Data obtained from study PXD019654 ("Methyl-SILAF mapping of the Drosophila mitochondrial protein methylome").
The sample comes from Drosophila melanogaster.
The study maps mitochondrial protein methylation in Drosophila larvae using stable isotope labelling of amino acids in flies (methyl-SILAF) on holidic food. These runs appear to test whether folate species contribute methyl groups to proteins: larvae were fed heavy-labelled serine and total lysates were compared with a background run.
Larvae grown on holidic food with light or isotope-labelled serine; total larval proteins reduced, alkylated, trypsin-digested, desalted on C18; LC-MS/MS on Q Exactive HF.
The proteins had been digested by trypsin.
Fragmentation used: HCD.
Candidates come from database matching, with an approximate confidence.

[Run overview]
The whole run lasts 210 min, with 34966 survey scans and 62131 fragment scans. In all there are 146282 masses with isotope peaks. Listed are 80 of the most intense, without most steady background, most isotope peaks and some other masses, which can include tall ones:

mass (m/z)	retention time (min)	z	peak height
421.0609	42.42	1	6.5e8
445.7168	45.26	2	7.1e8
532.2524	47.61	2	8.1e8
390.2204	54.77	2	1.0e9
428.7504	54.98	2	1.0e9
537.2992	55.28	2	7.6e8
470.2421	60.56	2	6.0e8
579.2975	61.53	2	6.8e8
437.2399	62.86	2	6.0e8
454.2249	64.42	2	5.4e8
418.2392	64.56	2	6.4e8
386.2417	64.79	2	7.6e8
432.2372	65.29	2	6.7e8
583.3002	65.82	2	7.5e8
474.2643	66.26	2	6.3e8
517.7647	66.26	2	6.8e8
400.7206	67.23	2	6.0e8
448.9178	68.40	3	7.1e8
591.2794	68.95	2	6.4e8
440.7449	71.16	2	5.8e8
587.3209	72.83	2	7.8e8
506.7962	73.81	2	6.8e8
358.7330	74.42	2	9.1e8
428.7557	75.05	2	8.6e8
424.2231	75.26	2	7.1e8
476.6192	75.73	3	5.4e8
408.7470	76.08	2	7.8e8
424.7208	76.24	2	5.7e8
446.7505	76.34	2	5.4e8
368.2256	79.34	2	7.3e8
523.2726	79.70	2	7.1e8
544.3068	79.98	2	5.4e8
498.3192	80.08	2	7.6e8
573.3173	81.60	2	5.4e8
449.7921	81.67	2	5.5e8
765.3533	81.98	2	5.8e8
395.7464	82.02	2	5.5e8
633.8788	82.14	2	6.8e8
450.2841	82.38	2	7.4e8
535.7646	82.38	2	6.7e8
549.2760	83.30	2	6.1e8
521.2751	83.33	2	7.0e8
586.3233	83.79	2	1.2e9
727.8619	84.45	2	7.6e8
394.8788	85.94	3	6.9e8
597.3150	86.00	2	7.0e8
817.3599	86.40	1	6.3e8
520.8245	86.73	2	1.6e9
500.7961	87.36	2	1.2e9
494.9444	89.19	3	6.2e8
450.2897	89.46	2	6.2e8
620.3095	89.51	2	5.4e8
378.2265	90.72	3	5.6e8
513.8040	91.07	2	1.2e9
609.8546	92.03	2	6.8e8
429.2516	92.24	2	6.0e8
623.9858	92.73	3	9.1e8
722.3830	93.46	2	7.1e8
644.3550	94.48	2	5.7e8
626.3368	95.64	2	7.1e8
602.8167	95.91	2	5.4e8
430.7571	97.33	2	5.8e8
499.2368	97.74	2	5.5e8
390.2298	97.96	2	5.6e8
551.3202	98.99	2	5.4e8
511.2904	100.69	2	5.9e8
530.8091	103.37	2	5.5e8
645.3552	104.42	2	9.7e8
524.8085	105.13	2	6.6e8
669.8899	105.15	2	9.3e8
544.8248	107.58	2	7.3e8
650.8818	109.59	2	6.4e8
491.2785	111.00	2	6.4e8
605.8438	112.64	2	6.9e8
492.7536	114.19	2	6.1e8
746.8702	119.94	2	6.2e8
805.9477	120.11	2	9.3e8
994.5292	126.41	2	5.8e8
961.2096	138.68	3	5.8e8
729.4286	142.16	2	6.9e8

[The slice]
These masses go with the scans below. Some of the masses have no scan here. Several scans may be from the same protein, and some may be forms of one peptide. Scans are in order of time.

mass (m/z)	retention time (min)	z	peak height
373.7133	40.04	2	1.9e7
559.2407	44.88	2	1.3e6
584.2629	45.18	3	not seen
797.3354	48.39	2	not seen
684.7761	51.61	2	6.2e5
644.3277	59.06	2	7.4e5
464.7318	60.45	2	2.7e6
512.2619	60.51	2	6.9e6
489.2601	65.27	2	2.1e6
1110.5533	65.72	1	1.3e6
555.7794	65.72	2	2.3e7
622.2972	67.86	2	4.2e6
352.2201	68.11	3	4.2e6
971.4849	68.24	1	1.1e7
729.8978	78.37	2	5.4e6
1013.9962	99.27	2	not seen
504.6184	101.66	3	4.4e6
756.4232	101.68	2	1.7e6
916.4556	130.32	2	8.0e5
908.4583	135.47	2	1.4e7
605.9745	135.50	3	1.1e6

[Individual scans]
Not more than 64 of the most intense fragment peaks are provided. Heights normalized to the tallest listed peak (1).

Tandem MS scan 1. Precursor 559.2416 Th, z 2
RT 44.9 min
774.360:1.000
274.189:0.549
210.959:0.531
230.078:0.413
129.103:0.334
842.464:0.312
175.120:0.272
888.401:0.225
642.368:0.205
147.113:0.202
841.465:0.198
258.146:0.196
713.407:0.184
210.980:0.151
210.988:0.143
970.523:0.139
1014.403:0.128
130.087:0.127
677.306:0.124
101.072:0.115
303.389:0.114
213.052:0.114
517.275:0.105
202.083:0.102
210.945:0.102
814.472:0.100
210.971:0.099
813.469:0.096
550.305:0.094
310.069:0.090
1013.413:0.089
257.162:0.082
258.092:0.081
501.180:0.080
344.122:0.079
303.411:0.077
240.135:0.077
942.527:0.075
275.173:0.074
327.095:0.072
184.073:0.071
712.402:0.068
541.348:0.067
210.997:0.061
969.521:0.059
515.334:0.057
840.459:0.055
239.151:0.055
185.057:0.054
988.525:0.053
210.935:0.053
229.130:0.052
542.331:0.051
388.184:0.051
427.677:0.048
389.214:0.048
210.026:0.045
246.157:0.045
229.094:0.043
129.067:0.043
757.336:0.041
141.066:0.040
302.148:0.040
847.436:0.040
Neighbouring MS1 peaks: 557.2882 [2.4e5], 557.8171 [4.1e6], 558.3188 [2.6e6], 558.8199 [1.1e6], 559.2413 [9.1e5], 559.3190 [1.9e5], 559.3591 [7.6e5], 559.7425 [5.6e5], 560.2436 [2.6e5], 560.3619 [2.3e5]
Fragment ions:
y1 +R 175.120
y2 +V 274.189
y3 +D 389.214
y4 +Q 517.275
y5 +C(cam) 677.306
y6 +P 774.360
y7 +N 888.401
b2 +ND 230.078
b3 +N 344.122
y2-17 257.162
y6-17 757.336
b2-17 213.052
b3-17 327.095
a2 202.083
int PC(cam)QD 501.180
imm Q 101.072
Shortlist:
1. NDNPC(cam)QDVR	99%
Source protein: FI09530p (CG32302-RA, C9QP78)

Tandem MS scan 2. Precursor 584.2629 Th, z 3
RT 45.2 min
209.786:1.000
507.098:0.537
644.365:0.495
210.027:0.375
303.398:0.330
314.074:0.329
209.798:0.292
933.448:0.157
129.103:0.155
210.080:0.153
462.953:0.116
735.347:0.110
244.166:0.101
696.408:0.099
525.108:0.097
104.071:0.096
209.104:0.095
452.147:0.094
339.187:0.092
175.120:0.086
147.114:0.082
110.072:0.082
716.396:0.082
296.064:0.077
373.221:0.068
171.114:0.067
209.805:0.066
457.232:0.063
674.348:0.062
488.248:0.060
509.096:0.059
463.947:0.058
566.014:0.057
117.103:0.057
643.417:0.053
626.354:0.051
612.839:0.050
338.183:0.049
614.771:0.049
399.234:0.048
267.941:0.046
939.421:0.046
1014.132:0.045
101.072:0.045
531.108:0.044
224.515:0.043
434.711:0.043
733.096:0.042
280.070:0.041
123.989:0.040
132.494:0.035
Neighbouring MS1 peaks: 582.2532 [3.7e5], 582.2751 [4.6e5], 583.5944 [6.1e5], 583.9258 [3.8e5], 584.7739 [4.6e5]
Fragment ions:
y1 +R 175.120
y3 +TP 373.221
y4 +D 488.248
y6 +SV 674.348
b3 +RYH 457.232
imm Q 101.072
imm H 110.072
Shortlist:
1. RYHEC(cam)SDQSVDTPR via the M+1 peak	85%
Source protein: FI09530p (CG32302-RA, C9QP78)

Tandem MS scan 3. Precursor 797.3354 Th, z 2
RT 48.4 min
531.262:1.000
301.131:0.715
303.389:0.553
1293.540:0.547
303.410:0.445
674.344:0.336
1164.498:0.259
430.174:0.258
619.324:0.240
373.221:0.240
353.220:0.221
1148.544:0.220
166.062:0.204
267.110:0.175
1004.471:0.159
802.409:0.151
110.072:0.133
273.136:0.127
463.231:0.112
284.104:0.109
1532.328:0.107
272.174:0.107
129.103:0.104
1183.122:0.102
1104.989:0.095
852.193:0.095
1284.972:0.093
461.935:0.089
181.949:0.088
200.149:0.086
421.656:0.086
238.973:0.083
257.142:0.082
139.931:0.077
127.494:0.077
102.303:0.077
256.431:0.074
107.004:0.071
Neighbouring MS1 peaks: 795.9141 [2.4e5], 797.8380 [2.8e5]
Fragment ions:
y2 +PR 272.174
y3 +T 373.221
y6 +SVD 674.344
y7 +Q 802.409
y9 +SD 1004.471
y10 +C(cam) 1164.498
y11 +E 1293.540
b2 +YH 301.131
b3 +E 430.174
a2 273.136
imm H 110.072
Shortlist:
1. YHEC(cam)SDQSVDTPR	99%
Source protein: FI09530p (CG32302-RA, C9QP78)

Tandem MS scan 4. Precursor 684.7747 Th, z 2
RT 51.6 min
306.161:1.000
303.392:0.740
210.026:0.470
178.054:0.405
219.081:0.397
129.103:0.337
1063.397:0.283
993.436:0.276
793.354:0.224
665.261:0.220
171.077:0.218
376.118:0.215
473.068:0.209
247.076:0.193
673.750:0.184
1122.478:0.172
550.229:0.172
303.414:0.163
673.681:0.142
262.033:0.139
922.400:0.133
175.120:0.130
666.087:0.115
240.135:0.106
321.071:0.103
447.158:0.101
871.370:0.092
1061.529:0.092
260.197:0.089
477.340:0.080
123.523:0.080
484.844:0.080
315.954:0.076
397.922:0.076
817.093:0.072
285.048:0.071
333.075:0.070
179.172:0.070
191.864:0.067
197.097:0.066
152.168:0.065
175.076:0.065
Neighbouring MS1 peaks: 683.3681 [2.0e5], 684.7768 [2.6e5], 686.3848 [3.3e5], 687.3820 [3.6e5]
Fragment ions:
y1 +R 175.120
y2 +M 306.161
y4 +ED 550.229
y5 +D 665.261
y6 +K 793.354
y7 +E 922.400
y8 +A 993.436
y9 +E 1122.478
b2 +DM 247.076
b3 +E 376.118
b4 +A 447.158
b9 1063.397
a2 219.081
Shortlist:
1. DMEAEKDEDMR	99%
Source protein: LD18447p (mRF1, Q9VK20)

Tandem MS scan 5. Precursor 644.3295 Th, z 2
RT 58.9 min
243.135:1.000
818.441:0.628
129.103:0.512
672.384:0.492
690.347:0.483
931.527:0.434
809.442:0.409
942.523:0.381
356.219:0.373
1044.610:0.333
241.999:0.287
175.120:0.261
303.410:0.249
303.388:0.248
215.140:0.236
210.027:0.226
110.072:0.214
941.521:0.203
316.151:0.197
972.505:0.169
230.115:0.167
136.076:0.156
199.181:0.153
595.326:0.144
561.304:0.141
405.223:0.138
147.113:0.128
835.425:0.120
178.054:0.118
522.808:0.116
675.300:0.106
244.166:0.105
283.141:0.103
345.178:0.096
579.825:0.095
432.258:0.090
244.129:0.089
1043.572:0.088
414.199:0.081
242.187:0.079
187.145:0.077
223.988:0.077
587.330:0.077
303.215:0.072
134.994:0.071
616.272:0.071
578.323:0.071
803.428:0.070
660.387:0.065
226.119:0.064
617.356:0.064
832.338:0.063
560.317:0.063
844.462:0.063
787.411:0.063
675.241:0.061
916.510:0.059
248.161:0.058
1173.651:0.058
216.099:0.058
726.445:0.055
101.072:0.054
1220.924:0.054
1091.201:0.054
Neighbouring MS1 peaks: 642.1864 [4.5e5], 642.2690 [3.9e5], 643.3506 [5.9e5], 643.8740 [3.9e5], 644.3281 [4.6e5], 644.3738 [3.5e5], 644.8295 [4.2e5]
Fragment ions:
y1 +R 175.120
y6 672.384
y7 +H 809.442
y7^2+ 405.223
y8 +Y 972.505
b3 +SDI 316.151
b5 +YH 616.272
imm Q 101.072
imm H 110.072
imm Y 136.076
Shortlist:
1. SDIYHGQQAIR	65%
Source protein: SD23764p (CG3884, Q7JR80), if the peptide is right
Looks chimeric with: IEIIKEEERK [z=2] - y1 147.113, b2 243.135, y2 303.215, b3 356.219, y3 432.258, y4 561.304, y5 690.347, b6 726.445, y6 818.441, y7 931.527, y8 1044.610, y9 1173.651

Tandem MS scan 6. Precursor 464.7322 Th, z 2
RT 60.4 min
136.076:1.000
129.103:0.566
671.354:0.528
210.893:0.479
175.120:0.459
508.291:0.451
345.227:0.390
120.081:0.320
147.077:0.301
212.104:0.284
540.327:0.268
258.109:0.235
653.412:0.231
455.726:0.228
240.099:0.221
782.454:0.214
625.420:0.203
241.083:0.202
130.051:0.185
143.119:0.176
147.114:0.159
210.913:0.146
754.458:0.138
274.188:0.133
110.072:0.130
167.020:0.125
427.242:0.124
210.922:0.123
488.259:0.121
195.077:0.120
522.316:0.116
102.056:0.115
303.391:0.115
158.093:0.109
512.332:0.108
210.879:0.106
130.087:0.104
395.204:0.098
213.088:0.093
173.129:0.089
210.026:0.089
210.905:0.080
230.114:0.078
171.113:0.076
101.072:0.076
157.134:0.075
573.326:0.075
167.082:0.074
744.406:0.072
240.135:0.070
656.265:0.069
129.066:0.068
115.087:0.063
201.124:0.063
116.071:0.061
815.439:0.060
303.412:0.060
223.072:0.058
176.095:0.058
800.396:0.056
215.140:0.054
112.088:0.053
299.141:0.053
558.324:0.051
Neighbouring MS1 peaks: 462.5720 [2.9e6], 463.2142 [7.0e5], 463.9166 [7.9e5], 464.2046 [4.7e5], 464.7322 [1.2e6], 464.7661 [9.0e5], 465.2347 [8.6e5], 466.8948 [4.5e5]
Fragment ions:
y1 +R 175.120
y2 +V 274.188
y3 +A 345.227
y4 +Y 508.291
y5 +Y 671.354
y6 +E 800.396
b2 +QE 258.109
y1-17 158.093
b2-18 240.099
b2-17 241.083
a1 101.072
a2 230.114
precursor-18^2+ 455.726
imm E 102.056
imm R-17 112.088
imm Y 136.076
Shortlist:
1. QEYYAVR	99%
Source protein: LD18447p (mRF1, Q9VK20)

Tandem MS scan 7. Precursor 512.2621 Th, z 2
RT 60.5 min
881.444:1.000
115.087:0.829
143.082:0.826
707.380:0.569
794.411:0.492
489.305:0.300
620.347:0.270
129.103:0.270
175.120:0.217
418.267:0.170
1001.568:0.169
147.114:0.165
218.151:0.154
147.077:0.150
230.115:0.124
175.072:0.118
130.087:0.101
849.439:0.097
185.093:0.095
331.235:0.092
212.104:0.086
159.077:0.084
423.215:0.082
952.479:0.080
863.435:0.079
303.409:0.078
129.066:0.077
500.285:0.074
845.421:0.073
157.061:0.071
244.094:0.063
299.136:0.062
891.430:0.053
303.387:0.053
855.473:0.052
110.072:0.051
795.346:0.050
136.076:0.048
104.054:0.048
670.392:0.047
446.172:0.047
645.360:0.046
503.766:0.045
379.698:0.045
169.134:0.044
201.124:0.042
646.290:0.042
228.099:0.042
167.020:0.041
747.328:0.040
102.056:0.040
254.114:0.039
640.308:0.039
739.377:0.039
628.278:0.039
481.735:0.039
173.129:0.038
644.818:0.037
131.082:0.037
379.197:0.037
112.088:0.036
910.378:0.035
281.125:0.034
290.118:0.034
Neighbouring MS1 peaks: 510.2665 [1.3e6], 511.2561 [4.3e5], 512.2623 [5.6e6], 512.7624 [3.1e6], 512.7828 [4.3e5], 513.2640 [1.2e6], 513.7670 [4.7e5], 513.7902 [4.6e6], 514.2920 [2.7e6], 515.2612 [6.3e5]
Fragment ions:
y1 +K 147.114
y2 +A 218.151
y3 +L 331.235
y4 +S 418.267
y5 +A 489.305
y6 +M 620.347
y7 +S 707.380
y8 +S 794.411
y9 +S 881.444
y10 +A 952.479
b2 +AA 143.082
b3 +S 230.115
y1-18 129.103
y1-17 130.087
y2-17 201.124
y9-18 863.435
b3-18 212.104
b4-18 299.136
a2 115.087
int AS-28 131.082
int SS-28 147.077
int SS-18 157.061
int AS 159.077
int SS 175.072
int SMA 290.118
imm M 104.054
Shortlist:
1. AASSSMASLAK	99%
Source protein: [Pyruvate dehydrogenase (acetyl-transferring)] kinase, mitochondrial (Pdk, P91622)

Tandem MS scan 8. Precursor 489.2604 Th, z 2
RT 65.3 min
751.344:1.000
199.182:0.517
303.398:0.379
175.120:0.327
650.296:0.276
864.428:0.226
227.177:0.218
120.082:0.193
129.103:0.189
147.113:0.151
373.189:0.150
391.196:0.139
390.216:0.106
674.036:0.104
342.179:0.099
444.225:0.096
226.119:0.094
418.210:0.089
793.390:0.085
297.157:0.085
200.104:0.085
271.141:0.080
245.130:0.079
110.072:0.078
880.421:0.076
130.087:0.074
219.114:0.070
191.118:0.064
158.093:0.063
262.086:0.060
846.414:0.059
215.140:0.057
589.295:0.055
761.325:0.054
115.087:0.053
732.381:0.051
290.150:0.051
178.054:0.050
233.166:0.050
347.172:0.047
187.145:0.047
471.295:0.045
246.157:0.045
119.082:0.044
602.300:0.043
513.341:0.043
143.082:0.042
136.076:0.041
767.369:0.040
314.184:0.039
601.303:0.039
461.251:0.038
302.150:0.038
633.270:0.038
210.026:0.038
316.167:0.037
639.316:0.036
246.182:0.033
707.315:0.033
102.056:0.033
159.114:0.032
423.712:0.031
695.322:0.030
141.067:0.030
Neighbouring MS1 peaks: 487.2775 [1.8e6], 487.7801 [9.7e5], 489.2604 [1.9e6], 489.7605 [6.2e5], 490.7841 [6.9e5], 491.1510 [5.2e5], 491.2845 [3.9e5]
Fragment ions:
y1 +R 175.120
y2 +D 290.150
y3 +T 391.196
y5 +C(cam)V 650.296
y6 +T 751.344
y7 +L 864.428
b2 +IL 227.177
y1-17 158.093
y5-17 633.270
y7-18 846.414
y7-18^2+ 423.712
a2 199.182
int LT-28 187.145
int LT 215.140
int TC(cam) 262.086
Shortlist:
1. ILTC(cam)VTDR	99%
Source protein: FI09530p (CG32302-RA, C9QP78)

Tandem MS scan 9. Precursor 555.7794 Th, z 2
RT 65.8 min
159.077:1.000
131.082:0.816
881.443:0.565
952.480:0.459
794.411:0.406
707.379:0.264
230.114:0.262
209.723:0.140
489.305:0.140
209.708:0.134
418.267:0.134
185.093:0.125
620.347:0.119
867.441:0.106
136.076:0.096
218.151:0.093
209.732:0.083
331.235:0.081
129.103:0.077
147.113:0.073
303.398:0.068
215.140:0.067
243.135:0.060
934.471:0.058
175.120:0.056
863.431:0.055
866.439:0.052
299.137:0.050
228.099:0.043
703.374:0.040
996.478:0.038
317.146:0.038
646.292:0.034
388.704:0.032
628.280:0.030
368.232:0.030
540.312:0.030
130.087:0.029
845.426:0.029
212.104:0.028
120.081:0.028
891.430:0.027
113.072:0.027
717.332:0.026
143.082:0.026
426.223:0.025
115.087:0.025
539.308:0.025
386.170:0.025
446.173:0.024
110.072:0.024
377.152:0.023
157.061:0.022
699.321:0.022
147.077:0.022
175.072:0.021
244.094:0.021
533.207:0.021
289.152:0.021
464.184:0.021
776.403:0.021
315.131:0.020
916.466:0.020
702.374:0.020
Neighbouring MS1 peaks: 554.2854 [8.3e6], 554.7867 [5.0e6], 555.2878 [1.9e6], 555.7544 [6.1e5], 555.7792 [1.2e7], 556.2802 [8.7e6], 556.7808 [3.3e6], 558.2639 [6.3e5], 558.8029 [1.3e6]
Against scan 7, the neutral mass is about 87.03 Da heavier. The peaks in common include scan 7's y3, y4, y5, y6, y7, y8, y9 and y10. Shifted by that mass: that scan's b2 to 230.114 (b3 here), b3 to 317.146 (b4 here).
Fragment ions:
y1 +K 147.113
y2 +A 218.151
y3 +L 331.235
y4 +S 418.267
y5 +A 489.305
y6 +M 620.347
y7 +S 707.379
y8 +S 794.411
y9 +S 881.443
y10 +A 952.480
b2 +SA 159.077
b3 +A 230.114
b4 +S 317.146
y1-18 129.103
y1-17 130.087
y8-18 776.403
y8-18^2+ 388.704
y9-18 863.431
y10-18 934.471
b3-18 212.104
b4-18 299.137
b5-18 386.170
a2 131.082
a4 289.152
int AA-28 115.087
int AA 143.082
int SS-28 147.077
int SS-18 157.061
int SS 175.072
int SSMA 377.152
Shortlist:
1. SAASSSMASLAK	99%
Source protein: [Pyruvate dehydrogenase (acetyl-transferring)] kinase, mitochondrial (Pdk, P91622)

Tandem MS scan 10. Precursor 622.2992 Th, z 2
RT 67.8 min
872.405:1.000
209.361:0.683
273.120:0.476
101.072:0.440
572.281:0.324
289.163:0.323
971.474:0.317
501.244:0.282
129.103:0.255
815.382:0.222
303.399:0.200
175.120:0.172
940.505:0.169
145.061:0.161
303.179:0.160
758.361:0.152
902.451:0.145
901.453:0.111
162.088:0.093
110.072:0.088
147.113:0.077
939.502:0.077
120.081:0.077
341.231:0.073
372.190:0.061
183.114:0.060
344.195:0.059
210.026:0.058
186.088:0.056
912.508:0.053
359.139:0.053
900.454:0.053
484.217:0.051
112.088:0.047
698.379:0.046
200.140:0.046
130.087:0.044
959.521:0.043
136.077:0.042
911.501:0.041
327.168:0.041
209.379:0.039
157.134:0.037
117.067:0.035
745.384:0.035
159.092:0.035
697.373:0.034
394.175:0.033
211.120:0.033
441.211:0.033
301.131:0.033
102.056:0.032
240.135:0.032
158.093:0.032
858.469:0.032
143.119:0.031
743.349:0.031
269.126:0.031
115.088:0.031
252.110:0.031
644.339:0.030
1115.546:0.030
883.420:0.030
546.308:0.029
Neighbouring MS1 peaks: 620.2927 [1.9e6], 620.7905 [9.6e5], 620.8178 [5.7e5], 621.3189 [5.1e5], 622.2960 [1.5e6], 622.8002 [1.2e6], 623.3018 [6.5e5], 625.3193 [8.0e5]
Fragment ions:
y1 +R 175.120
y2 +N 289.163
y4 +PD 501.244
y5 +A 572.281
y6 +W 758.361
y7 +G 815.382
y8 +G 872.405
y9 +V 971.474
b2 +SG 145.061
b3 +Q 273.120
b4 +V 372.190
b8 743.349
y1-17 158.093
y4-17 484.217
a2 117.067
a4 344.195
int GQ 186.088
int GGW 301.131
imm Q 101.072
imm R-17 112.088
imm W 159.092
Shortlist:
1. SGQVGGWAPDNR	99%
Source protein: FI09530p (CG32302-RA, C9QP78)

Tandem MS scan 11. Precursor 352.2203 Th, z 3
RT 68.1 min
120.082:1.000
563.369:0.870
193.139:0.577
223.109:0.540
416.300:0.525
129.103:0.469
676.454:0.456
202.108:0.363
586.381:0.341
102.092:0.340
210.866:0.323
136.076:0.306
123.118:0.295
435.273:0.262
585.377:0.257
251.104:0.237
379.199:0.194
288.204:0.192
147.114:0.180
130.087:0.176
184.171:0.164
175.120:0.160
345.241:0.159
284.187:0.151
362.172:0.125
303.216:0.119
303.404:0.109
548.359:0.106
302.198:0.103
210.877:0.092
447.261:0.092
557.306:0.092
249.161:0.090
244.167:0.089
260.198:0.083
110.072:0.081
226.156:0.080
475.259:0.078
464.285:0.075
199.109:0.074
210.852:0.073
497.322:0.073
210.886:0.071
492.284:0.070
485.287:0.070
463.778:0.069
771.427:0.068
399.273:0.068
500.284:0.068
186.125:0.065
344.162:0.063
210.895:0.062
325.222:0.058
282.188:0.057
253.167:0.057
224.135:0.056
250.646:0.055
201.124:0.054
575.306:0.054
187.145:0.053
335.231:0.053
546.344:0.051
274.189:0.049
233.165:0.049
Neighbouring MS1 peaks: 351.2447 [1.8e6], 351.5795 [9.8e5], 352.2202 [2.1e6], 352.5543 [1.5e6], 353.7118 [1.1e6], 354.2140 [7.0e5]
Fragment ions:
y1 +K 147.114
y2 +R 303.216
y3 +L 416.300
y4 +F 563.369
y4^2+ 282.188
y5 +I 676.454
y5^3+ 226.156
y7^2+ +SY 463.778
b3 +KSY 379.199
b4 +I 492.284
y1-18 129.103
y1-17 130.087
y3-17 399.273
y4-17 546.344
b2-17 199.109
b3-17 362.172
b4-17 475.259
imm F 120.082
imm Y 136.076
Shortlist:
1. KSYIFLRK	99%
Source protein: [Pyruvate dehydrogenase (acetyl-transferring)] kinase, mitochondrial (Pdk, P91622)

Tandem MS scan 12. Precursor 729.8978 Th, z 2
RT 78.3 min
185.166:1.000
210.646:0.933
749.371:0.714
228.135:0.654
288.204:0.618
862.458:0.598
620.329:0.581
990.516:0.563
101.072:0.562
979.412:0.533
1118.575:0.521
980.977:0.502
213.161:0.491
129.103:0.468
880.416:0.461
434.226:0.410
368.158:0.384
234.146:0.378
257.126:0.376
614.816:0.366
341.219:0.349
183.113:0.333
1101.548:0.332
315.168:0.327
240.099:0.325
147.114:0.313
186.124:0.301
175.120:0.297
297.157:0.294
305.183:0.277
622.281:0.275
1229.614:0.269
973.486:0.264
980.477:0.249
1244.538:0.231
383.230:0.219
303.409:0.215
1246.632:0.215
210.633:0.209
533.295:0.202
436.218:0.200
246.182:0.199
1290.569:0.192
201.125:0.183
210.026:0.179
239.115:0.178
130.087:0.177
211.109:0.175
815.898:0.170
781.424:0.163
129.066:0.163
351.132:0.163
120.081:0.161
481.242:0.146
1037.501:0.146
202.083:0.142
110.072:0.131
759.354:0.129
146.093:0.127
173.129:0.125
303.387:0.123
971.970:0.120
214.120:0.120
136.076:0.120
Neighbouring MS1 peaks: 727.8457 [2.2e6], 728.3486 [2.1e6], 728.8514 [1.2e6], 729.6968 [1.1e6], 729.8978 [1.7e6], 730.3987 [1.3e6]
Fragment ions:
y1 +K 147.114
y2 +S 234.146
y3 +A 305.183
y4 +E 434.226
y5 +V 533.295
y6 +S 620.329
y7 +E 749.371
y8 +L 862.458
y9 +Q 990.516
y10 +Q 1118.575
y11 +Q 1246.632
b2 +LV 213.161
b3 +Q 341.219
y1-18 129.103
y1-17 130.087
y9-17 973.486
y10-17 1101.548
y11-17 1229.614
y11-18^2+ 614.816
a2 185.166
imm Q 101.072
Shortlist:
1. LVQQQLESVEASK	99%
Source protein: LD18447p (mRF1, Q9VK20)

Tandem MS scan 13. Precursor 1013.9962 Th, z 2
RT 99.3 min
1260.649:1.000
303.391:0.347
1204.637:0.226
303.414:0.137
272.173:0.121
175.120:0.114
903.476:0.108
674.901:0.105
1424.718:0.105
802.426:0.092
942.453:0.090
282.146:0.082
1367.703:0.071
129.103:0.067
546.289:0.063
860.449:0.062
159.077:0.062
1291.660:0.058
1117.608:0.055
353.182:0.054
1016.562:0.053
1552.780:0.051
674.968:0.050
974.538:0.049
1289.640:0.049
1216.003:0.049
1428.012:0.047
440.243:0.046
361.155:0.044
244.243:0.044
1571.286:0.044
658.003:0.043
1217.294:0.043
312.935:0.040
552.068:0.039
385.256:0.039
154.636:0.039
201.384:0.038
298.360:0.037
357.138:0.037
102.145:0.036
Fragment ions:
y1 +R 175.120
y2 +P 272.173
y3 +L 385.256
y7 802.426
y8 +T 903.476
y9 +L 1016.562
y10 +T 1117.608
y11 +S 1204.637
y12 +Y 1367.703
y13 +G 1424.718
y15 +GA 1552.780
b3 +IC(cam)S 361.155
Shortlist:
1. IC(cam)SNGAGYSTLTGTC(cam)VLPR	99%
Source protein: FI09530p (CG32302-RA, C9QP78)

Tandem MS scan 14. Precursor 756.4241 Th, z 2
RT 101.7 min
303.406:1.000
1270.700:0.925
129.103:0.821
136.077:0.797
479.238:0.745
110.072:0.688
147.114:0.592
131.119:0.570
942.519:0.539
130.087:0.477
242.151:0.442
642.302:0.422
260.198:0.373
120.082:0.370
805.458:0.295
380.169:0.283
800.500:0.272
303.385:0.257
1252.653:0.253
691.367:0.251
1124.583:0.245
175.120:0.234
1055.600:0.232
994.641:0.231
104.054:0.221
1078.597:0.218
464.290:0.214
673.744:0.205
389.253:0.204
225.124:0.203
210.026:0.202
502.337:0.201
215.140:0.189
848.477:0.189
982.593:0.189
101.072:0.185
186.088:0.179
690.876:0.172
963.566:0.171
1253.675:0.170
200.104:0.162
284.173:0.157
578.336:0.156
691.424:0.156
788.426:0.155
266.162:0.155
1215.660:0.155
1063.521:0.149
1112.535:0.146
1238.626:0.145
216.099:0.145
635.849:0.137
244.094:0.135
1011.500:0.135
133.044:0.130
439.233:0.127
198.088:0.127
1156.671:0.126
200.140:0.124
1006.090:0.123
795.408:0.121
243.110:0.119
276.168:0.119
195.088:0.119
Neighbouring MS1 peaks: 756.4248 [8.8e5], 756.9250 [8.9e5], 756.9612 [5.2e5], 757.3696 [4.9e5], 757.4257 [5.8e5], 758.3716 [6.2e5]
Fragment ions:
y1 +K 147.114
y2 +L 260.198
y4 +GF 464.290
y5 +N 578.336
y6 +L 691.424
y7 +N 805.458
y8 +H 942.519
y9 +L 1055.600
y10 +T 1156.671
y12 +GG 1270.700
y12^2+ 635.849
b2 +IQ 242.151
b12 1252.653
y1-18 129.103
y1-17 130.087
y7-17 788.426
y12-17 1253.675
y13-18^2+ 690.876
y13-17^2+ 691.367
b2-17 225.124
b5-18 439.233
int GGT-18 198.088
int GGT 216.099
int QGG 243.110
int HNLN 479.238
imm Q 101.072
imm H 110.072
imm F 120.082
Shortlist:
1. IQGGTLHNLNGFLK	99%
Source protein: LD18447p (mRF1, Q9VK20)
Looks chimeric with: STSC(cam)DYNALLLTR [z=2] - y1 175.120, y2 276.168, y3 389.253, y4 502.337, y7 800.500, y8 963.566, y9 1078.597, y10 1238.626

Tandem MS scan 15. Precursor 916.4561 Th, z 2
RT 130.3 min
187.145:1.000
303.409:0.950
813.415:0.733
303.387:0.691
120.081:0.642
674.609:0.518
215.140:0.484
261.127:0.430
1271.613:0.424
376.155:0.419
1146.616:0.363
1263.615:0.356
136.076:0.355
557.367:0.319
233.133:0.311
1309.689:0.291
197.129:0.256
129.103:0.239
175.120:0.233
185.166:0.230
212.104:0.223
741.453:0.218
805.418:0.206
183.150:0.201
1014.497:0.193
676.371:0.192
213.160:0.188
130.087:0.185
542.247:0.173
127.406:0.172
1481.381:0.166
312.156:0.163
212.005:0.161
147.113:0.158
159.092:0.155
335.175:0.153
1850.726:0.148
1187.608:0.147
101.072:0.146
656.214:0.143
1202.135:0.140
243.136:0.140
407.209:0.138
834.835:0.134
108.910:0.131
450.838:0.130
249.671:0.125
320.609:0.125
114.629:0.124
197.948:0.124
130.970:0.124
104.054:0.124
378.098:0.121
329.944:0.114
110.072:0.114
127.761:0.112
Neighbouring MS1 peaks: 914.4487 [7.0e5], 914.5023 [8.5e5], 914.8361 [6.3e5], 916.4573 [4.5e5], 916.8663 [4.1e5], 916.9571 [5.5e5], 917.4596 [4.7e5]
Fragment ions:
y1 +K 147.113
y5 557.367
y7 +PS 741.453
y11 1146.616
y12 +Y 1309.689
b2 +M(ox)L 261.127
b3 +D 376.155
y1-18 129.103
y1-17 130.087
b2-64 197.129
b3-64 312.156
a2 233.133
imm M 104.054
imm F 120.081
imm Y 136.076
Shortlist:
1. M(ox)LDFYSGFNPSPLSIK	90%
Source protein: [Pyruvate dehydrogenase (acetyl-transferring)] kinase, mitochondrial (Pdk, P91622)

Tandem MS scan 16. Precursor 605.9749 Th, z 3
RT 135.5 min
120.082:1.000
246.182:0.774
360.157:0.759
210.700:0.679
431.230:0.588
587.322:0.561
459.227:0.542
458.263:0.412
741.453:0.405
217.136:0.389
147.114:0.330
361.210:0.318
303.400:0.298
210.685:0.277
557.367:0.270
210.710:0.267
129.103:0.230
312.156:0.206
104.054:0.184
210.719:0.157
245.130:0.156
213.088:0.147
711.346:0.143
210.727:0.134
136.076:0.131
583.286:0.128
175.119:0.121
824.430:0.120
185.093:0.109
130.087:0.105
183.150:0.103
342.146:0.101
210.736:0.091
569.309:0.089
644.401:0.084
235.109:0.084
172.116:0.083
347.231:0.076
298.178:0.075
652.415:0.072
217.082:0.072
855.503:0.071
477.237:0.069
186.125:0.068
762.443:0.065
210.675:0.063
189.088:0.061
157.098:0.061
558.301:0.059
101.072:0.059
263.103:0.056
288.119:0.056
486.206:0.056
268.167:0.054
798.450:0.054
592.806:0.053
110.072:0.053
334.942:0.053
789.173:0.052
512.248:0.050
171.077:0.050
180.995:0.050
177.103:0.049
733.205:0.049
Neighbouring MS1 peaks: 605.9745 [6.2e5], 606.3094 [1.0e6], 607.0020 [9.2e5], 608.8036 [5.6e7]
Relative to scan 15, this peptide measures about 15.99 Da lighter. Recurring here: scan 15's y1, y5 and y7. Moved by the same mass: scan 15's b2 to 245.130, b3 to 360.157.
Fragment ions:
y1 +K 147.114
y3 +SI 347.231
y5 +PL 557.367
y6 +S 644.401
y7 +P 741.453
y8 +N 855.503
b2 +ML 245.130
b3 +D 360.157
y1-18 129.103
y1-17 130.087
b3-18 342.146
a2 217.136
int SPL 298.178
imm M 104.054
imm F 120.082
imm Y 136.076
Shortlist:
1. MLDFYSGFNPSPLSIK	99%
Source protein: [Pyruvate dehydrogenase (acetyl-transferring)] kinase, mitochondrial (Pdk, P91622)

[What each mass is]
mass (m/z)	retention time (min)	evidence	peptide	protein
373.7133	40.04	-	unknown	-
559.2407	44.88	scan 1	NDNPC(cam)QDVR	FI09530p (C9QP78)
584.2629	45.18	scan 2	RYHEC(cam)SDQSVDTPR via the M+1 peak	FI09530p (C9QP78)
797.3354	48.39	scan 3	YHEC(cam)SDQSVDTPR	FI09530p (C9QP78)
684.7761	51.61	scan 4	DMEAEKDEDMR	mRF1
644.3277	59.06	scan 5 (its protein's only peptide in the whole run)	SDIYHGQQAIR (uncertain)	SD23764p (Q7JR80), if the peptide is right (rests on one peptide)
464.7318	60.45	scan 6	QEYYAVR	mRF1
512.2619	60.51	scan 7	AASSSMASLAK	Pdk
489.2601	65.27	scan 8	ILTC(cam)VTDR	FI09530p (C9QP78)
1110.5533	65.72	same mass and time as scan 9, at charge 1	SAASSSMASLAK	Pdk
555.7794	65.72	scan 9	SAASSSMASLAK	Pdk
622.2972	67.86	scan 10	SGQVGGWAPDNR	FI09530p (C9QP78)
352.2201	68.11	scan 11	KSYIFLRK	Pdk
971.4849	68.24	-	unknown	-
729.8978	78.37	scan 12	LVQQQLESVEASK	mRF1
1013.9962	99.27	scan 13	IC(cam)SNGAGYSTLTGTC(cam)VLPR	FI09530p (C9QP78)
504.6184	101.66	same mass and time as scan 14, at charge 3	IQGGTLHNLNGFLK	mRF1
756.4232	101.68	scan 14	IQGGTLHNLNGFLK	mRF1
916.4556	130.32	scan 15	M(ox)LDFYSGFNPSPLSIK	Pdk
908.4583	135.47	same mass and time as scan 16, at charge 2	MLDFYSGFNPSPLSIK	Pdk
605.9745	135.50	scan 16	MLDFYSGFNPSPLSIK	Pdk

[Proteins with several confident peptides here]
- Scans 1, 2, 3, 8, 10 and 13: 6 peptides of FI09530p (CG32302-RA, C9QP78). These scans cover residues 26-34, 111-143, 158-169 and 258-265 of its 317 residues.
- Scans 4, 6, 12 and 14: 4 peptides of LD18447p (mRF1, Q9VK20). These scans cover residues 40-46, 84-94, 297-309 and 341-354 of its 392 residues.
- Scans 7, 9, 11, 15 and 16: 4 peptides of [Pyruvate dehydrogenase (acetyl-transferring)] kinase, mitochondrial (Pdk, P91622). These scans cover residues 9-36 and 49-56 of its 413 residues.